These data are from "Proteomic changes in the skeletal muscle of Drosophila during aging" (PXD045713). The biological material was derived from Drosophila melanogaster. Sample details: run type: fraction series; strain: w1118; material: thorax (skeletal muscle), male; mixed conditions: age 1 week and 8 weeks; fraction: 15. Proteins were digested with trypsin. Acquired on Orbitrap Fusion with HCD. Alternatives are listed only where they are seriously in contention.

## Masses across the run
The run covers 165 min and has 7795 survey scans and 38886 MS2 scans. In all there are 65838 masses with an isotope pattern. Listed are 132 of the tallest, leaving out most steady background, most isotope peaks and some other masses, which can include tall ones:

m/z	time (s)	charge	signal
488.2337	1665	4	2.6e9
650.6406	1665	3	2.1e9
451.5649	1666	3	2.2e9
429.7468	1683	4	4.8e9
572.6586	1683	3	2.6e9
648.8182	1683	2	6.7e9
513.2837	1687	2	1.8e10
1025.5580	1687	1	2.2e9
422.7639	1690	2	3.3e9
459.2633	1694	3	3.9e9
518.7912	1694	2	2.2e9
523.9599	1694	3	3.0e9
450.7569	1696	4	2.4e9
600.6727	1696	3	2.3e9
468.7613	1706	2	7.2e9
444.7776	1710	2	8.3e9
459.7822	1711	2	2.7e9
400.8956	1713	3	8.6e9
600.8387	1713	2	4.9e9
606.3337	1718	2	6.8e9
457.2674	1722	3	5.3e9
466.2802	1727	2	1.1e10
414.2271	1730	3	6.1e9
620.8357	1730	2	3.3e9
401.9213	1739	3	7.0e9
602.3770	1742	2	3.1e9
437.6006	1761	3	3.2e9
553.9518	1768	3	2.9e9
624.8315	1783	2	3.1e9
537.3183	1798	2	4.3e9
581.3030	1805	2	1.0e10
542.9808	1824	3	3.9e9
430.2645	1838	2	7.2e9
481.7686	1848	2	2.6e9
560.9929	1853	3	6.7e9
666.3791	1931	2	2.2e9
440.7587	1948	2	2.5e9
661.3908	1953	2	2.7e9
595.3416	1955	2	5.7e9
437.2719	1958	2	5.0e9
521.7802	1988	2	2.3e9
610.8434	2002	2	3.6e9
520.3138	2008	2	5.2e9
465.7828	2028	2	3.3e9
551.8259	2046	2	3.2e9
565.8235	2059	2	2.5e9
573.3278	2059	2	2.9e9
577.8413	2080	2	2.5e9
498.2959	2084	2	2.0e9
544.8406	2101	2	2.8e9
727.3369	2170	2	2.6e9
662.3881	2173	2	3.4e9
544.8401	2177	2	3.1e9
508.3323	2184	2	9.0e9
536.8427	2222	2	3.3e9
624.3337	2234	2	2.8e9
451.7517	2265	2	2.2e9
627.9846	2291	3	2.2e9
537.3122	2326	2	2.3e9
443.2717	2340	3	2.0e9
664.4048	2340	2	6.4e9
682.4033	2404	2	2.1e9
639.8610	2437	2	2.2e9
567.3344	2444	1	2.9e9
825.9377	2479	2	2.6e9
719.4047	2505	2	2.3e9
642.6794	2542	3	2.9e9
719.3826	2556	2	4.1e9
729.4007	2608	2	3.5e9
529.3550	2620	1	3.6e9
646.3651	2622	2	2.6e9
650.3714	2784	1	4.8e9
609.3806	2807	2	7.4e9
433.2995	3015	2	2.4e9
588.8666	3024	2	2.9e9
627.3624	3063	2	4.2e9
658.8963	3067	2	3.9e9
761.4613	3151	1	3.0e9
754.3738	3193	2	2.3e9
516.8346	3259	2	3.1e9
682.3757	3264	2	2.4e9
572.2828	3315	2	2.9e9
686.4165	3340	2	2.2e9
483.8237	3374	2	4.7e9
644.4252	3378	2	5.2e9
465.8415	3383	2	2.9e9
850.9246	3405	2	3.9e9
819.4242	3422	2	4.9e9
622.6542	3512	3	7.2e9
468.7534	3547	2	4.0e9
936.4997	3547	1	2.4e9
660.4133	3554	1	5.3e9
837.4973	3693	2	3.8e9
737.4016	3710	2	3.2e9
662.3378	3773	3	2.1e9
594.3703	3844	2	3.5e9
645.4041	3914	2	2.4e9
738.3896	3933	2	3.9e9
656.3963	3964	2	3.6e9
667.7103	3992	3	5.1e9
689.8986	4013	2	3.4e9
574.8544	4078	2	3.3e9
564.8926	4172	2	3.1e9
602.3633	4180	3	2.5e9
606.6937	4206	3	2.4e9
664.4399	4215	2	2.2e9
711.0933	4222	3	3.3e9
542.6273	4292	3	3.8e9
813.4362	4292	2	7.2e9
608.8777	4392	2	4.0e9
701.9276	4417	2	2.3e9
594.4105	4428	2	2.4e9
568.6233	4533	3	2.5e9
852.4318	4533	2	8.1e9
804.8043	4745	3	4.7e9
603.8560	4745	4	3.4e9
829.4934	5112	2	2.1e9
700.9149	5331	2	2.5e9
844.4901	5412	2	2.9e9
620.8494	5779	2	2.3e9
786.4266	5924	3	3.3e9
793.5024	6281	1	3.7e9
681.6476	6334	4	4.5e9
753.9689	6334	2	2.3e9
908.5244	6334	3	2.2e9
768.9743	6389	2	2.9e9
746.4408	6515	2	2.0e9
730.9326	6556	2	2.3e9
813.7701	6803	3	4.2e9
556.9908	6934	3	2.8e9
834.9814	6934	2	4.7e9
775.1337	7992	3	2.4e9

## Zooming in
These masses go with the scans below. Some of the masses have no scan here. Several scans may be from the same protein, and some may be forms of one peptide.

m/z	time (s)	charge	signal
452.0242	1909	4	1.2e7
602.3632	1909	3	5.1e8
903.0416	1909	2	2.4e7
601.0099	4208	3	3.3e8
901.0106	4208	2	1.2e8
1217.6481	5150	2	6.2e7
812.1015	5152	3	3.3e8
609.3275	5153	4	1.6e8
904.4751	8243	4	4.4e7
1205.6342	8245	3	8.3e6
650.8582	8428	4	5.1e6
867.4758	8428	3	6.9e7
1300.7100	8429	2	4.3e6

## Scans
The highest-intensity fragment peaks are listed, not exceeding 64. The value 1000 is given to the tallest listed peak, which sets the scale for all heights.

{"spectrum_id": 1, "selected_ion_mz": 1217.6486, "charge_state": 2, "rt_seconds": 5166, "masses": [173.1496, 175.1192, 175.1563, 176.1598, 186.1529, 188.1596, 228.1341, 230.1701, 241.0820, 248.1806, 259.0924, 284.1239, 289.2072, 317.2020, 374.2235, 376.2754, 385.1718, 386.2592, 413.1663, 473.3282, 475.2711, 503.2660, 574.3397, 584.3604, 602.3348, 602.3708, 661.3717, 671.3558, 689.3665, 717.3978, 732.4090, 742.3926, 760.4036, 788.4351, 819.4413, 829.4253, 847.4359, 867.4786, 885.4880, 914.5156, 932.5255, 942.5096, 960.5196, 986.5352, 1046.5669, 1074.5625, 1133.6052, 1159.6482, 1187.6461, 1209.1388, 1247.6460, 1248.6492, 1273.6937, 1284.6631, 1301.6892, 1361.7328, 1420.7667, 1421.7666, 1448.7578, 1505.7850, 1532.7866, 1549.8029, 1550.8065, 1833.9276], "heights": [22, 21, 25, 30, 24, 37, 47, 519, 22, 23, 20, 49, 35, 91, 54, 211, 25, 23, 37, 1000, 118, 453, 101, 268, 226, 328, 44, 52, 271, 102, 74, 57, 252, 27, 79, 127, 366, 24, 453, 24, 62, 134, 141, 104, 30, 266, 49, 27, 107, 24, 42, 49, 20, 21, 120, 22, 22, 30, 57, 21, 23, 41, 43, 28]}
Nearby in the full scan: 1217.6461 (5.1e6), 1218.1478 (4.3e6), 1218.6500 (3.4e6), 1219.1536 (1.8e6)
Matches:
- [TMT6plex]-SGEVSASINLNFTPADEPK[TMT6plex], probability 0.99
From: Bent, isoform F (bt, D1YSG0)
Ion assignments: int. IN at 228.13; tag ion at 230.17; int. PAD at 284.12; a1 at 289.21; b1 at 317.20; b2 at 374.22; y1 at 376.28; int. TPAD at 385.17; int. PADE at 413.17; y2 at 473.33; a3 at 475.27; b3 at 503.27; a4 at 574.34; y3-H2O at 584.36; b4 at 602.33; y3 at 602.37; a5 at 661.37; b5-H2O at 671.36; b5 at 689.37; y4 at 717.40; a6 at 732.41; b6-H2O at 742.39; b6 at 760.40; y5 at 788.44; a7 at 819.44; b7-H2O at 829.43; b7 at 847.44; y6-H2O at 867.48; y6 at 885.49; a8 at 932.53; b8-H2O at 942.51; b8 at 960.52; y7 at 986.54; a9 at 1046.57; b9 at 1074.56; y8 at 1133.61; a10 at 1159.65; b10 at 1187.65; precursor-NH3 2+ at 1209.14; y9 at 1247.65; y9 iso1 at 1248.65; a11 at 1273.69; b11-NH3 at 1284.66; b11 at 1301.69; a12 at 1420.77; a12 iso1 at 1421.77; b12 at 1448.76; b13-NH3 at 1532.79; b13 at 1549.80; b13 iso1 at 1550.81

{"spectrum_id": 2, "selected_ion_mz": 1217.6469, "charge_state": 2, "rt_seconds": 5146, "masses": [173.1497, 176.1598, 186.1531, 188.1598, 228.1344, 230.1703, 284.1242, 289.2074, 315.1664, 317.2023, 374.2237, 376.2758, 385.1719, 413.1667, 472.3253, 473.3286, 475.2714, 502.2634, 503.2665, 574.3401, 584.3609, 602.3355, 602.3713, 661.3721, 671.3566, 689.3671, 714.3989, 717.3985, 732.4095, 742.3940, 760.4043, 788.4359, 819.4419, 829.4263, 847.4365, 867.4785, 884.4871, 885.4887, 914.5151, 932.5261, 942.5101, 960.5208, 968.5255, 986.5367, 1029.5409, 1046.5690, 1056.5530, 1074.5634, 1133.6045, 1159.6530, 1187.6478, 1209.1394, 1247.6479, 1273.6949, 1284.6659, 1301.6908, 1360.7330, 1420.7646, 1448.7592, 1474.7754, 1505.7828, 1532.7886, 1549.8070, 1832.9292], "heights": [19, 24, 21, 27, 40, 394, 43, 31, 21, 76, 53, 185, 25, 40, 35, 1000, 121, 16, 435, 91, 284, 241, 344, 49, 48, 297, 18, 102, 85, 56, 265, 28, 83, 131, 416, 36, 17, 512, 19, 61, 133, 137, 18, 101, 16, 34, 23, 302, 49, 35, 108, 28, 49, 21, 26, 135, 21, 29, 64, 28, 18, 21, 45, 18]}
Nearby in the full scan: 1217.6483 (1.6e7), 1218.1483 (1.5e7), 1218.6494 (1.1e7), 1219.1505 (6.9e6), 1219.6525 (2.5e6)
Same precursor as scan 1 and at about the same time. The peaks in common include scan 1's y2, y3, y4, y5, y6, y7, y8 and y9.
Matches:
- [TMT6plex]-SGEVSASINLNFTPADEPK[TMT6plex], probability 0.99
From: Bent, isoform F (bt, D1YSG0)
Ion assignments: int. IN at 228.13; tag ion at 230.17; int. PAD at 284.12; a1 at 289.21; int. SIN at 315.17; b1 at 317.20; b2 at 374.22; y1 at 376.28; int. TPAD at 385.17; int. PADE at 413.17; y2 at 473.33; a3 at 475.27; b3 at 503.27; a4 at 574.34; y3-H2O at 584.36; b4 at 602.34; y3 at 602.37; a5 at 661.37; b5-H2O at 671.36; b5 at 689.37; y4 at 717.40; a6 at 732.41; b6-H2O at 742.39; b6 at 760.40; y5 at 788.44; a7 at 819.44; b7-H2O at 829.43; b7 at 847.44; y6-H2O at 867.48; y6 at 885.49; a8 at 932.53; b8-H2O at 942.51; b8 at 960.52; y7-H2O at 968.53; y7 at 986.54; a9 at 1046.57; b9-H2O at 1056.55; b9 at 1074.56; y8 at 1133.60; a10 at 1159.65; b10 at 1187.65; precursor-NH3 2+ at 1209.14; y9 at 1247.65; a11 at 1273.69; b11-NH3 at 1284.67; b11 at 1301.69; y10 at 1360.73; a12 at 1420.76; b12 at 1448.76; y11 at 1474.78; b13-NH3 at 1532.79; b13 at 1549.81; b16 at 1832.93

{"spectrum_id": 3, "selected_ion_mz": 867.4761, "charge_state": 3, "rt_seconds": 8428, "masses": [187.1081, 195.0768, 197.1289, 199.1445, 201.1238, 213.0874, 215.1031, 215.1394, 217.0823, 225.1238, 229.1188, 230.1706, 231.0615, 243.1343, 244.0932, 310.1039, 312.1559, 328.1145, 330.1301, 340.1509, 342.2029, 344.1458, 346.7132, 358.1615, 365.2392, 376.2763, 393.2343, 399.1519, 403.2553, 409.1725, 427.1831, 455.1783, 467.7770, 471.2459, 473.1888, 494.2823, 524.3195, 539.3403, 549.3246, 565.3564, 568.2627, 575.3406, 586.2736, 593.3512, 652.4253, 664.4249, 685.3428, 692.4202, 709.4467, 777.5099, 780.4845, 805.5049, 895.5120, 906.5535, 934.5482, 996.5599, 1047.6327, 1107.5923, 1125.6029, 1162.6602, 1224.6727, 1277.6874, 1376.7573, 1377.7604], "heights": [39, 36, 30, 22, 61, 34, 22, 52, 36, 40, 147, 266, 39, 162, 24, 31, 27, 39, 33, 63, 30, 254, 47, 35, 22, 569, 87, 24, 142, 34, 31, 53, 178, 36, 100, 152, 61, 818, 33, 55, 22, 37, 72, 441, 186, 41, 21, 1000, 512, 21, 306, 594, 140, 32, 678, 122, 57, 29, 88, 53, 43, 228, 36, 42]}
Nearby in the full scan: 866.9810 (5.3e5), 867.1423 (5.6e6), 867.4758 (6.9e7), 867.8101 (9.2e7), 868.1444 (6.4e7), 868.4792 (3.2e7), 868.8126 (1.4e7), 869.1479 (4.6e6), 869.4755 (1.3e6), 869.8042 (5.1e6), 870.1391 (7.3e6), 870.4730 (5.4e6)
Matches:
- [TMT6plex]-YTVVLELDDVVETDAGLYK[TMT6plex], probability 0.99
From: Bent, isoform F (bt, D1YSG0)
Ion assignments: int. DV-CO at 187.11; int. VV at 199.14; int. TV at 201.12; int. DV at 215.10; int. LE-CO at 215.14; int. TD at 217.08; int. LE-H2O at 225.12; int. LD at 229.12; tag ion at 230.17; int. DD at 231.06; int. LE at 243.13; int. DAG at 244.09; int. DDV at 330.13; int. ELD-H2O at 340.15; int. VLE at 342.20; int. LDD at 344.15; y4-NH3 2+ at 346.71; int. ELD at 358.16; a1 at 365.24; y1 at 376.28; b1 at 393.23; int. LELD at 471.25; int. ELDD at 473.19; b2 at 494.28; y2 at 539.34; a3 at 565.36; b3-H2O at 575.34; b3 at 593.35; y3 at 652.43; a4 at 664.42; b4 at 692.42; y4 at 709.45; a5 at 777.51; y5 at 780.48; b5 at 805.50; y6 at 895.51; a6 at 906.55; b6 at 934.55; y7 at 996.56; b7 at 1047.63; y8-H2O at 1107.59; y8 at 1125.60; b8 at 1162.66; y9 at 1224.67; b9 at 1277.69; b10 at 1376.76; b10 iso1 at 1377.76

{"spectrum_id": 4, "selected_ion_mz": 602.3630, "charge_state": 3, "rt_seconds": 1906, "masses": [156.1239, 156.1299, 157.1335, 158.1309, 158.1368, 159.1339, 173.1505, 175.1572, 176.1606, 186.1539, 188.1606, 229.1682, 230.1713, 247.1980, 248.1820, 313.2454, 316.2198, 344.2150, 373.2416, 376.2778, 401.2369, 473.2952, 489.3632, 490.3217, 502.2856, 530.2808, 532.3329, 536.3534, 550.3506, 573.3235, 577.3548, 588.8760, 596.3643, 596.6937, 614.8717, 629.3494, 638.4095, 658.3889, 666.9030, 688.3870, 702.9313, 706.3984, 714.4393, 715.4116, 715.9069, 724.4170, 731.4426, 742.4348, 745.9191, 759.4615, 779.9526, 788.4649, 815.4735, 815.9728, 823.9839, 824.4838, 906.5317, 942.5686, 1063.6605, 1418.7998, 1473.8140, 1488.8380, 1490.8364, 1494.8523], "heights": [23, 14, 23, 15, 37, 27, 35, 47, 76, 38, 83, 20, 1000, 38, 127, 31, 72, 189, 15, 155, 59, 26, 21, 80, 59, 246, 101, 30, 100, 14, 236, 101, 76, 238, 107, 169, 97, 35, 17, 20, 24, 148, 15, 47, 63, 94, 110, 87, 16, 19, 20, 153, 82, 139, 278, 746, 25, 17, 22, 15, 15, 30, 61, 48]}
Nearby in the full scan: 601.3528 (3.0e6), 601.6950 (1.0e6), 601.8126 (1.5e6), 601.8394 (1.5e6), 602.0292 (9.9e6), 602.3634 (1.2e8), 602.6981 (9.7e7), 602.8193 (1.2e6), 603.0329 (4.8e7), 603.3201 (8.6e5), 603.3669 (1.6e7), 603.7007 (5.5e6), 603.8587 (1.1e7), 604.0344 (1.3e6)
Matches:
- [TMT6plex]-NGEVIK[TMT6plex]ESNK[TMT6plex], probability 0.99
From: Bent, isoform F (bt, D1YSG0)
Ion assignments: tag ion at 230.17; a1 at 316.22; b1 at 344.22; a2 at 373.24; y1 at 376.28; b2 at 401.24; y2-NH3 at 473.30; y2 at 490.32; a3 at 502.29; b3 at 530.28; y5 2+ at 532.33; b6 2+ at 550.35; y3 at 577.35; y6 2+ at 588.88; precursor-H2O 3+ at 596.36; precursor-NH3 3+ at 596.69; b7 2+ at 614.87; b4 at 629.35; y7 2+ at 638.41; b8 2+ at 658.39; y4-H2O at 688.39; y8 2+ at 702.93; y4 at 706.40; a5 at 714.44; b9 2+ at 715.41; b9 2+ iso1 at 715.91; b5-H2O at 724.42; y9 2+ at 731.44; b5 at 742.43; y5 at 1063.66

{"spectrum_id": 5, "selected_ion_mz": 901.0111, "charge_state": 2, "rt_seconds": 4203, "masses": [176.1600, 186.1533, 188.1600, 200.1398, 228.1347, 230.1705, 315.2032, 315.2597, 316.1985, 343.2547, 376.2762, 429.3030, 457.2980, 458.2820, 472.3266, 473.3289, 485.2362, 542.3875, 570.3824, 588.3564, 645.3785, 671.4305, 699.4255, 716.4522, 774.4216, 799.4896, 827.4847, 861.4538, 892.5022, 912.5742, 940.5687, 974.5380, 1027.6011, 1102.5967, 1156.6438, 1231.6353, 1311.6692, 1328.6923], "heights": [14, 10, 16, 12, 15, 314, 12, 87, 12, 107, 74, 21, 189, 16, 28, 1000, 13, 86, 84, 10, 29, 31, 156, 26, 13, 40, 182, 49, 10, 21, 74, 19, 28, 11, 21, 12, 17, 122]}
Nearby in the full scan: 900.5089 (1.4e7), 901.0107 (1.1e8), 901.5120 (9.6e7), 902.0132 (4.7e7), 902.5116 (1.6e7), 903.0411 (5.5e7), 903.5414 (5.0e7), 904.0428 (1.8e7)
Matches:
- [TMT6plex]-INIEQISEGDPK[TMT6plex], probability 0.99
From: Bent, isoform F (bt, D1YSG0)
Ion assignments: int. NI-CO at 200.14; int. NI at 228.13; tag ion at 230.17; a1 at 315.26; b1 at 343.25; y1 at 376.28; a2 at 429.30; b2 at 457.30; y2 at 473.33; int. NIEQ at 485.24; a3 at 542.39; b3 at 570.38; y3 at 588.36; y4 at 645.38; a4 at 671.43; b4 at 699.43; y5 at 774.42; a5 at 799.49; b5 at 827.48; y6 at 861.45; precursor-NH3 2+ at 892.50; a6 at 912.57; b6 at 940.57; y7 at 974.54; b7 at 1027.60; y8 at 1102.60; b8 at 1156.64; y9 at 1231.64; b10-NH3 at 1311.67; b10 at 1328.69

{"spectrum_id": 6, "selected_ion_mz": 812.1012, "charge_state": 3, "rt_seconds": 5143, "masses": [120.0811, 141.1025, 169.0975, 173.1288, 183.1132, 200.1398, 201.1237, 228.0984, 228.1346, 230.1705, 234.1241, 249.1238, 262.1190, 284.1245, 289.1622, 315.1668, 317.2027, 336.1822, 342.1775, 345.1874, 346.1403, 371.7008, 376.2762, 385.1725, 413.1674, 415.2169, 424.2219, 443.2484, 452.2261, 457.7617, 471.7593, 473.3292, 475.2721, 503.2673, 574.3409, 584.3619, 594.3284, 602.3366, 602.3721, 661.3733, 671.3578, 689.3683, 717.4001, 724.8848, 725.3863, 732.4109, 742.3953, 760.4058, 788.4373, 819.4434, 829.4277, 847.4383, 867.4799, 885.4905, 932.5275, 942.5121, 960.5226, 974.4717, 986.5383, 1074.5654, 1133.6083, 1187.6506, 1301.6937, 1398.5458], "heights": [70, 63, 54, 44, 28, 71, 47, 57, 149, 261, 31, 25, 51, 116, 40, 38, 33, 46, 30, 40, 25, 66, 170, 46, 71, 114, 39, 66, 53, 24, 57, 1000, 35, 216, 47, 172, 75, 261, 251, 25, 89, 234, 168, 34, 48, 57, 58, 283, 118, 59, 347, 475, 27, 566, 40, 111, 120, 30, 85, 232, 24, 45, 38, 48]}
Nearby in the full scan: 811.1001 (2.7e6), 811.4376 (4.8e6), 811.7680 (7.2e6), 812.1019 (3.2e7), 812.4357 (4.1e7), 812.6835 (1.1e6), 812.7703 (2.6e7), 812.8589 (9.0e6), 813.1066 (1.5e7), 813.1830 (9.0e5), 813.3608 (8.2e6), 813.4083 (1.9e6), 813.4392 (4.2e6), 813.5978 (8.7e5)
The same neutral mass as scan 1, at another charge and at about the same time. Shared peaks include scan 1's y1, y2, y3, y4, y5, y6, y7 and y8.
Matches:
- [TMT6plex]-SGEVSASINLNFTPADEPK[TMT6plex], probability 0.99
From: Bent, isoform F (bt, D1YSG0)
Ion assignments: immonium F at 120.08; int. PA-CO at 141.10; int. PA at 169.10; int. SI-CO at 173.13; int. SI-H2O at 183.11; int. IN-CO at 200.14; int. SI at 201.12; int. IN at 228.13; tag ion at 230.17; int. NF-CO at 234.12; int. FT at 249.12; int. NF at 262.12; int. PAD at 284.12; int. SIN at 315.17; b1 at 317.20; int. NLN at 342.18; y1 at 376.28; int. TPAD at 385.17; int. PADE at 413.17; y6 2+ at 443.25; y2 at 473.33; a3 at 475.27; b3 at 503.27; a4 at 574.34; y3-H2O at 584.36; b4 at 602.34; y3 at 602.37; a5 at 661.37; b5-H2O at 671.36; b5 at 689.37; y4 at 717.40; a6 at 732.41; b6-H2O at 742.40; b6 at 760.41; y5 at 788.44; a7 at 819.44; b7-H2O at 829.43; b7 at 847.44; y6-H2O at 867.48; y6 at 885.49; a8 at 932.53; b8-H2O at 942.51; b8 at 960.52; y7 at 986.54; b9 at 1074.57; y8 at 1133.61; b10 at 1187.65; b11 at 1301.69

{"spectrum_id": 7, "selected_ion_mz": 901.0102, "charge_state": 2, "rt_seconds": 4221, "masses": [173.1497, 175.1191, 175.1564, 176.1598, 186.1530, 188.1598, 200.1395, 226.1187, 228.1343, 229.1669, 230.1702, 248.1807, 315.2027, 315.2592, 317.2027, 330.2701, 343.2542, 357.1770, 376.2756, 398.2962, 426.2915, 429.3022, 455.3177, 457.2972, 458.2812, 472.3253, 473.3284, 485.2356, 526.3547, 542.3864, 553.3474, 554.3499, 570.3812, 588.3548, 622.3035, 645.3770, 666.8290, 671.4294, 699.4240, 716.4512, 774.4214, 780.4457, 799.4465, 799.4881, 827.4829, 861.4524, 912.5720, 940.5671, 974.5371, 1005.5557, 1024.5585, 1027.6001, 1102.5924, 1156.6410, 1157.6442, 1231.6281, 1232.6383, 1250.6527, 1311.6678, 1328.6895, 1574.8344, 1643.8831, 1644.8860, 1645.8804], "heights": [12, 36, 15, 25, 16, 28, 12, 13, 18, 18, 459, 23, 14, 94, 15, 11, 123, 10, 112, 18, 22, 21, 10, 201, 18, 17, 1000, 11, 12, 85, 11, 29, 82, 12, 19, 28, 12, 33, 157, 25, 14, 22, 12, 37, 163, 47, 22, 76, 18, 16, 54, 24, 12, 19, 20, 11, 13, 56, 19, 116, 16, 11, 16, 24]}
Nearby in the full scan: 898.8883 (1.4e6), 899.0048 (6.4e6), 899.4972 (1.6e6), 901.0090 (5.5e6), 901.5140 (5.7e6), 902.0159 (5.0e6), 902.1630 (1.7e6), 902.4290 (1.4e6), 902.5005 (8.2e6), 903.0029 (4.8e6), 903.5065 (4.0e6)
Same precursor as scan 5 and at about the same time. The peaks in common include scan 5's y2, y3, y4, y5, y6, y7, y8 and y9.
Matches:
- [TMT6plex]-INIEQISEGDPK[TMT6plex], probability 0.99
From: Bent, isoform F (bt, D1YSG0)
Ion assignments: int. NI-CO at 200.14; int. NI at 228.13; tag ion at 230.17; a1 at 315.26; b1 at 343.25; int. NIE at 357.18; y1 at 376.28; a2 at 429.30; y2-H2O at 455.32; b2 at 457.30; y2 at 473.33; int. NIEQ at 485.24; a3 at 542.39; b3 at 570.38; y3 at 588.35; y4 at 645.38; a4 at 671.43; b4 at 699.42; y5 at 774.42; a5 at 799.49; b5 at 827.48; y6 at 861.45; a6 at 912.57; b6 at 940.57; y7 at 974.54; b7 at 1027.60; y8 at 1102.59; b8 at 1156.64; b8 iso1 at 1157.64; y9 at 1231.63; y9 iso1 at 1232.64; b10-NH3 at 1311.67; b10 at 1328.69

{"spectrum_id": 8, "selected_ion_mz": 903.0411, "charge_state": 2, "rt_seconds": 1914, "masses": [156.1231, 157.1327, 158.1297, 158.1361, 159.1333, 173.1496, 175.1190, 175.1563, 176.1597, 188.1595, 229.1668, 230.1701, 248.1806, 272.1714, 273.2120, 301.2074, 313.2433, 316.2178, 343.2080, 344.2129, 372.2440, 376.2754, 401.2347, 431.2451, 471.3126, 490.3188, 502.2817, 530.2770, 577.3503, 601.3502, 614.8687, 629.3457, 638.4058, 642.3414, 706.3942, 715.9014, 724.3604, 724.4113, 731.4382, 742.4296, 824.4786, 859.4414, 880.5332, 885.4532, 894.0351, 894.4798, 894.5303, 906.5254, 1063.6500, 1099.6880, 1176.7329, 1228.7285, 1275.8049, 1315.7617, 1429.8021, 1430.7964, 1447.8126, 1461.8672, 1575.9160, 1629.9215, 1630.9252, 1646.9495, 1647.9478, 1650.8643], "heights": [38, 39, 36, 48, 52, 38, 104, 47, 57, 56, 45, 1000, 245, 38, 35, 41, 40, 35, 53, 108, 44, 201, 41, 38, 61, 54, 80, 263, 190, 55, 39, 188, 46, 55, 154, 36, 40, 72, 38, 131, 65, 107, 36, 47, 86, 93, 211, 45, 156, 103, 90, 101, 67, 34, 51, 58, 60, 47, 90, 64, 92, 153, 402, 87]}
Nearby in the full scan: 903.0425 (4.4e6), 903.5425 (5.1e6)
The same neutral mass as scan 4, at another charge and at about the same time. Shared peaks include scan 4's b7 2+, y1, y2, y3, y4, y5, y7 2+ and y9 2+.
Matches:
- [TMT6plex]-NGEVIK[TMT6plex]ESNK[TMT6plex], probability 0.99
From: Bent, isoform F (bt, D1YSG0)
Ion assignments: tag ion at 230.17; a1 at 316.22; b1 at 344.21; y1 at 376.28; b2 at 401.23; y2 at 490.32; a3 at 502.28; b3 at 530.28; y3 at 577.35; a4 at 601.35; b7 2+ at 614.87; b4 at 629.35; y7 2+ at 638.41; y4 at 706.39; y9 2+ at 731.44; b5 at 742.43; precursor-H2O 2+ at 894.04; precursor-NH3 2+ at 894.53; y5 at 1063.65; b6 at 1099.69; y6 at 1176.73; b7 at 1228.73; y7 at 1275.80; b8 at 1315.76; b9 at 1429.80; b9 iso1 at 1430.80; y9 at 1461.87

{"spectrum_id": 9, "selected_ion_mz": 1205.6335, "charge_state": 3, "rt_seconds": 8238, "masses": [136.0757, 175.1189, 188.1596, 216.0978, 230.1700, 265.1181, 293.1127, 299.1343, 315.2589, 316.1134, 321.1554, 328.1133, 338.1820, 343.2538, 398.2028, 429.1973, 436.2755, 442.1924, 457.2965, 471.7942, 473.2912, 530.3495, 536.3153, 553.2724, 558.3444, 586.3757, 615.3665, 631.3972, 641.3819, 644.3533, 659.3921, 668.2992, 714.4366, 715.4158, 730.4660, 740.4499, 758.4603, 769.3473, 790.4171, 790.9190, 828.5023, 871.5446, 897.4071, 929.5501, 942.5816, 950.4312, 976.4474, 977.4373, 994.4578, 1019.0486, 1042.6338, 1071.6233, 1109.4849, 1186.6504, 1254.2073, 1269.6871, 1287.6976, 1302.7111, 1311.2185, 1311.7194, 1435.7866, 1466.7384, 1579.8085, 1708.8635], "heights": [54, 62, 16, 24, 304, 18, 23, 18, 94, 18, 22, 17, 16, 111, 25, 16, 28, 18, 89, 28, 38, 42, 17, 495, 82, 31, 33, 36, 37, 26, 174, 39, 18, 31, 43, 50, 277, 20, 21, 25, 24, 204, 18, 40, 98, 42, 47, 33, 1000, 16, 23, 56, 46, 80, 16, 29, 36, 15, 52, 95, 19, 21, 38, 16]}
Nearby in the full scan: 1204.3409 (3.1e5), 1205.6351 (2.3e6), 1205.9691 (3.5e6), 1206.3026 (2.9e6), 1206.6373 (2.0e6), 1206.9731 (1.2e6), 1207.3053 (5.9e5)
Matches:
- [TMT6plex]-INTTVIAEDTYELTLEIK[TMT6plex]DPGATDGGTYR, probability 0.99
From: Bent, isoform F (bt, D1YSG0)
Ion assignments: immonium Y at 136.08; y1 at 175.12; int. NT at 216.10; tag ion at 230.17; int. TY at 265.12; int. YE at 293.11; a1 at 315.26; int. AED at 316.11; y2-NH3 at 321.16; y2 at 338.18; b1 at 343.25; int. IAED at 429.20; int. PGATD at 442.19; b2 at 457.30; int. K[TMT6plex]D at 473.29; a3 at 530.35; y5 at 553.27; b3 at 558.34; int. IK[TMT6plex]D at 586.38; a4 at 631.40; b4-H2O at 641.38; b4 at 659.39; y6 at 668.30; int. EIK[TMT6plex]D at 715.42; a5 at 730.47; b5-H2O at 740.45; b5 at 758.46; y7 at 769.35; y13 2+ at 790.42; y13 2+ iso1 at 790.92; b6 at 871.54; y9 at 897.41; b7 at 942.58; y10-H2O at 976.45; y10-NH3 at 977.44; y10 at 994.46; b8 at 1071.62; y11 at 1109.48; b9 at 1186.65; b10-H2O at 1269.69; b10 at 1287.70; b19-NH3 2+ at 1302.71; b19 2+ at 1311.22; b19 2+ iso1 at 1311.72; y12 at 1466.74; b12 at 1579.81; y14 at 1708.86

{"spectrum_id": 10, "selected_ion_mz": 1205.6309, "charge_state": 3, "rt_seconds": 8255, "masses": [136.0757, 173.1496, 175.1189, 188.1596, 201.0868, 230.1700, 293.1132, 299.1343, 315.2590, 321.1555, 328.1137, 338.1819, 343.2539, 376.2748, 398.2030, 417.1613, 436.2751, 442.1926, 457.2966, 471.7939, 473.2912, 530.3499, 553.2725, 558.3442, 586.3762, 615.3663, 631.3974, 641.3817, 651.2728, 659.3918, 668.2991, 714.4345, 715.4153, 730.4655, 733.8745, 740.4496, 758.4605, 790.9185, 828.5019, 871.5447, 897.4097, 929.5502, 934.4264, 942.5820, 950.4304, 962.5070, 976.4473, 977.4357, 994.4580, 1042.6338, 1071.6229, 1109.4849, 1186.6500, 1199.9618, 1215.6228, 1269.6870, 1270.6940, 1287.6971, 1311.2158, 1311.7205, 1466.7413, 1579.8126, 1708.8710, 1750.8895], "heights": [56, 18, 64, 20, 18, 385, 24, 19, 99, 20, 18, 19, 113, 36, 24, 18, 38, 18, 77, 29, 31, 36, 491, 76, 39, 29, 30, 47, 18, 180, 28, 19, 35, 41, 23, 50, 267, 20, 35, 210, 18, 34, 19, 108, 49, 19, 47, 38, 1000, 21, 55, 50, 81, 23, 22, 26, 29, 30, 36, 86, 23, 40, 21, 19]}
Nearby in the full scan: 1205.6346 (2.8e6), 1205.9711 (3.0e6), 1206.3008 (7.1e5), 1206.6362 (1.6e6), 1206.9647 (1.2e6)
The same precursor as scan 9 and at about the same time. Shared peaks include that scan's y2, y5, y6, y9, y10, y11, y12 and y14.
Matches:
- [TMT6plex]-INTTVIAEDTYELTLEIK[TMT6plex]DPGATDGGTYR, probability 0.99
From: Bent, isoform F (bt, D1YSG0)
Ion assignments: immonium Y at 136.08; y1 at 175.12; int. AE at 201.09; tag ion at 230.17; int. YE at 293.11; a1 at 315.26; y2-NH3 at 321.16; y2 at 338.18; b1 at 343.25; int. AEDT at 417.16; int. PGATD at 442.19; b2 at 457.30; int. K[TMT6plex]D at 473.29; a3 at 530.35; y5 at 553.27; b3 at 558.34; int. IK[TMT6plex]D at 586.38; a4 at 631.40; b4-H2O at 641.38; y6-NH3 at 651.27; b4 at 659.39; y6 at 668.30; int. EIK[TMT6plex]D at 715.42; a5 at 730.47; y12 2+ at 733.87; b5-H2O at 740.45; b5 at 758.46; b6 at 871.54; y9 at 897.41; b7 at 942.58; y10-H2O at 976.45; y10-NH3 at 977.44; y10 at 994.46; b8 at 1071.62; y11 at 1109.48; b9 at 1186.65; precursor-NH3 3+ at 1199.96; b10-H2O at 1269.69; b10-H2O iso1 at 1270.69; b10 at 1287.70; b19 2+ at 1311.22; b19 2+ iso1 at 1311.72; y12 at 1466.74; b12 at 1579.81; y14 at 1708.87

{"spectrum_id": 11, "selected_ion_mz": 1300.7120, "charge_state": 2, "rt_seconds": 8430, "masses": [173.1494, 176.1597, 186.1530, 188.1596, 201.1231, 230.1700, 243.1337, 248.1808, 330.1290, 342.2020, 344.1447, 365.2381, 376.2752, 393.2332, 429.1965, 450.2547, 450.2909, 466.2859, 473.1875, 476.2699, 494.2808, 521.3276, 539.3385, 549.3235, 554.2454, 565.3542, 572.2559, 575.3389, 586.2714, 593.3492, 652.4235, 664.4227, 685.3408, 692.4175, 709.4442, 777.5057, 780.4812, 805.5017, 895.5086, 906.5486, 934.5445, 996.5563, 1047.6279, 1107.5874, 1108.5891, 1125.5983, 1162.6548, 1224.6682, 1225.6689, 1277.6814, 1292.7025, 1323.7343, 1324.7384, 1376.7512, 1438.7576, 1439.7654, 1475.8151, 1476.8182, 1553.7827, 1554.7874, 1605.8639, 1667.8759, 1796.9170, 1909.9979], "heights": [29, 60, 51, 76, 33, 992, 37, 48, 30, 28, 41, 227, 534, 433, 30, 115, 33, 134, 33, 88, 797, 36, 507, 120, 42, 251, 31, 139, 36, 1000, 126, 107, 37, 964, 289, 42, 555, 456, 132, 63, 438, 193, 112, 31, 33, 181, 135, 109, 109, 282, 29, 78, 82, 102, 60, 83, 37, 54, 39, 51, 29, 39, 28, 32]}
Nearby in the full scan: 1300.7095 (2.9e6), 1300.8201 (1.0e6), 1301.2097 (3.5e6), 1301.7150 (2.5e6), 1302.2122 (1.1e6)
The same neutral mass as scan 3, in a different charge state and at about the same time. The peaks in common include scan 3's y2, y3, y4, y5, y6, y7, y8 and y9.
Matches:
- [TMT6plex]-YTVVLELDDVVETDAGLYK[TMT6plex], probability 0.99
From: Bent, isoform F (bt, D1YSG0)
Ion assignments: int. TV at 201.12; tag ion at 230.17; int. LE at 243.13; int. DDV at 330.13; int. VLE at 342.20; int. LDD at 344.14; a1 at 365.24; y1 at 376.28; b1 at 393.23; int. DDVV at 429.20; a2 at 466.29; int. ELDD at 473.19; b2-H2O at 476.27; b2 at 494.28; y2-H2O at 521.33; y2 at 539.34; a3 at 565.35; b3-H2O at 575.34; b3 at 593.35; y3 at 652.42; a4 at 664.42; b4 at 692.42; y4 at 709.44; a5 at 777.51; y5 at 780.48; b5 at 805.50; y6 at 895.51; a6 at 906.55; b6 at 934.54; y7 at 996.56; b7 at 1047.63; y8-H2O at 1107.59; y8-H2O iso1 at 1108.59; y8 at 1125.60; b8 at 1162.65; y9 at 1224.67; y9 iso1 at 1225.67; b9 at 1277.68; y10 at 1323.73; y10 iso1 at 1324.74; b10 at 1376.75; y11 at 1438.76; y11 iso1 at 1439.77; b11 at 1475.82; b11 iso1 at 1476.82; y12 at 1553.78; y12 iso1 at 1554.79

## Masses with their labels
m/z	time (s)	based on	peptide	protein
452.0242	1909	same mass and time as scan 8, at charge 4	[TMT6plex]-NGEVIK[TMT6plex]ESNK[TMT6plex]	Bent, isoform F (D1YSG0)
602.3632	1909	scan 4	[TMT6plex]-NGEVIK[TMT6plex]ESNK[TMT6plex]	Bent, isoform F (D1YSG0)
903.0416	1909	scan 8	[TMT6plex]-NGEVIK[TMT6plex]ESNK[TMT6plex]	Bent, isoform F (D1YSG0)
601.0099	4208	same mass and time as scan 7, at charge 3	[TMT6plex]-INIEQISEGDPK[TMT6plex]	Bent, isoform F (D1YSG0)
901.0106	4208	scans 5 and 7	[TMT6plex]-INIEQISEGDPK[TMT6plex]	Bent, isoform F (D1YSG0)
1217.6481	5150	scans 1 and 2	[TMT6plex]-SGEVSASINLNFTPADEPK[TMT6plex]	Bent, isoform F (D1YSG0)
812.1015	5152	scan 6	[TMT6plex]-SGEVSASINLNFTPADEPK[TMT6plex]	Bent, isoform F (D1YSG0)
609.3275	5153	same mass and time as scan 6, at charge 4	[TMT6plex]-SGEVSASINLNFTPADEPK[TMT6plex]	Bent, isoform F (D1YSG0)
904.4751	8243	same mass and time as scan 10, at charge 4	[TMT6plex]-INTTVIAEDTYELTLEIK[TMT6plex]DPGATDGGTYR	Bent, isoform F (D1YSG0)
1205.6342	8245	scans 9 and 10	[TMT6plex]-INTTVIAEDTYELTLEIK[TMT6plex]DPGATDGGTYR	Bent, isoform F (D1YSG0)
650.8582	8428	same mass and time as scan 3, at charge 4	[TMT6plex]-YTVVLELDDVVETDAGLYK[TMT6plex]	Bent, isoform F (D1YSG0)
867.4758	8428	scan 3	[TMT6plex]-YTVVLELDDVVETDAGLYK[TMT6plex]	Bent, isoform F (D1YSG0)
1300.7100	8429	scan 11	[TMT6plex]-YTVVLELDDVVETDAGLYK[TMT6plex]	Bent, isoform F (D1YSG0)

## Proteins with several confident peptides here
- Scans 1, 2, 3, 4, 5, 6, 7, 8, 9, 10 and 11: 5 peptides of Bent, isoform F (bt, D1YSG0). These scans cover residues 67-85, 92-110, 486-514, 579-588 and 882-893 of its 8933 residues.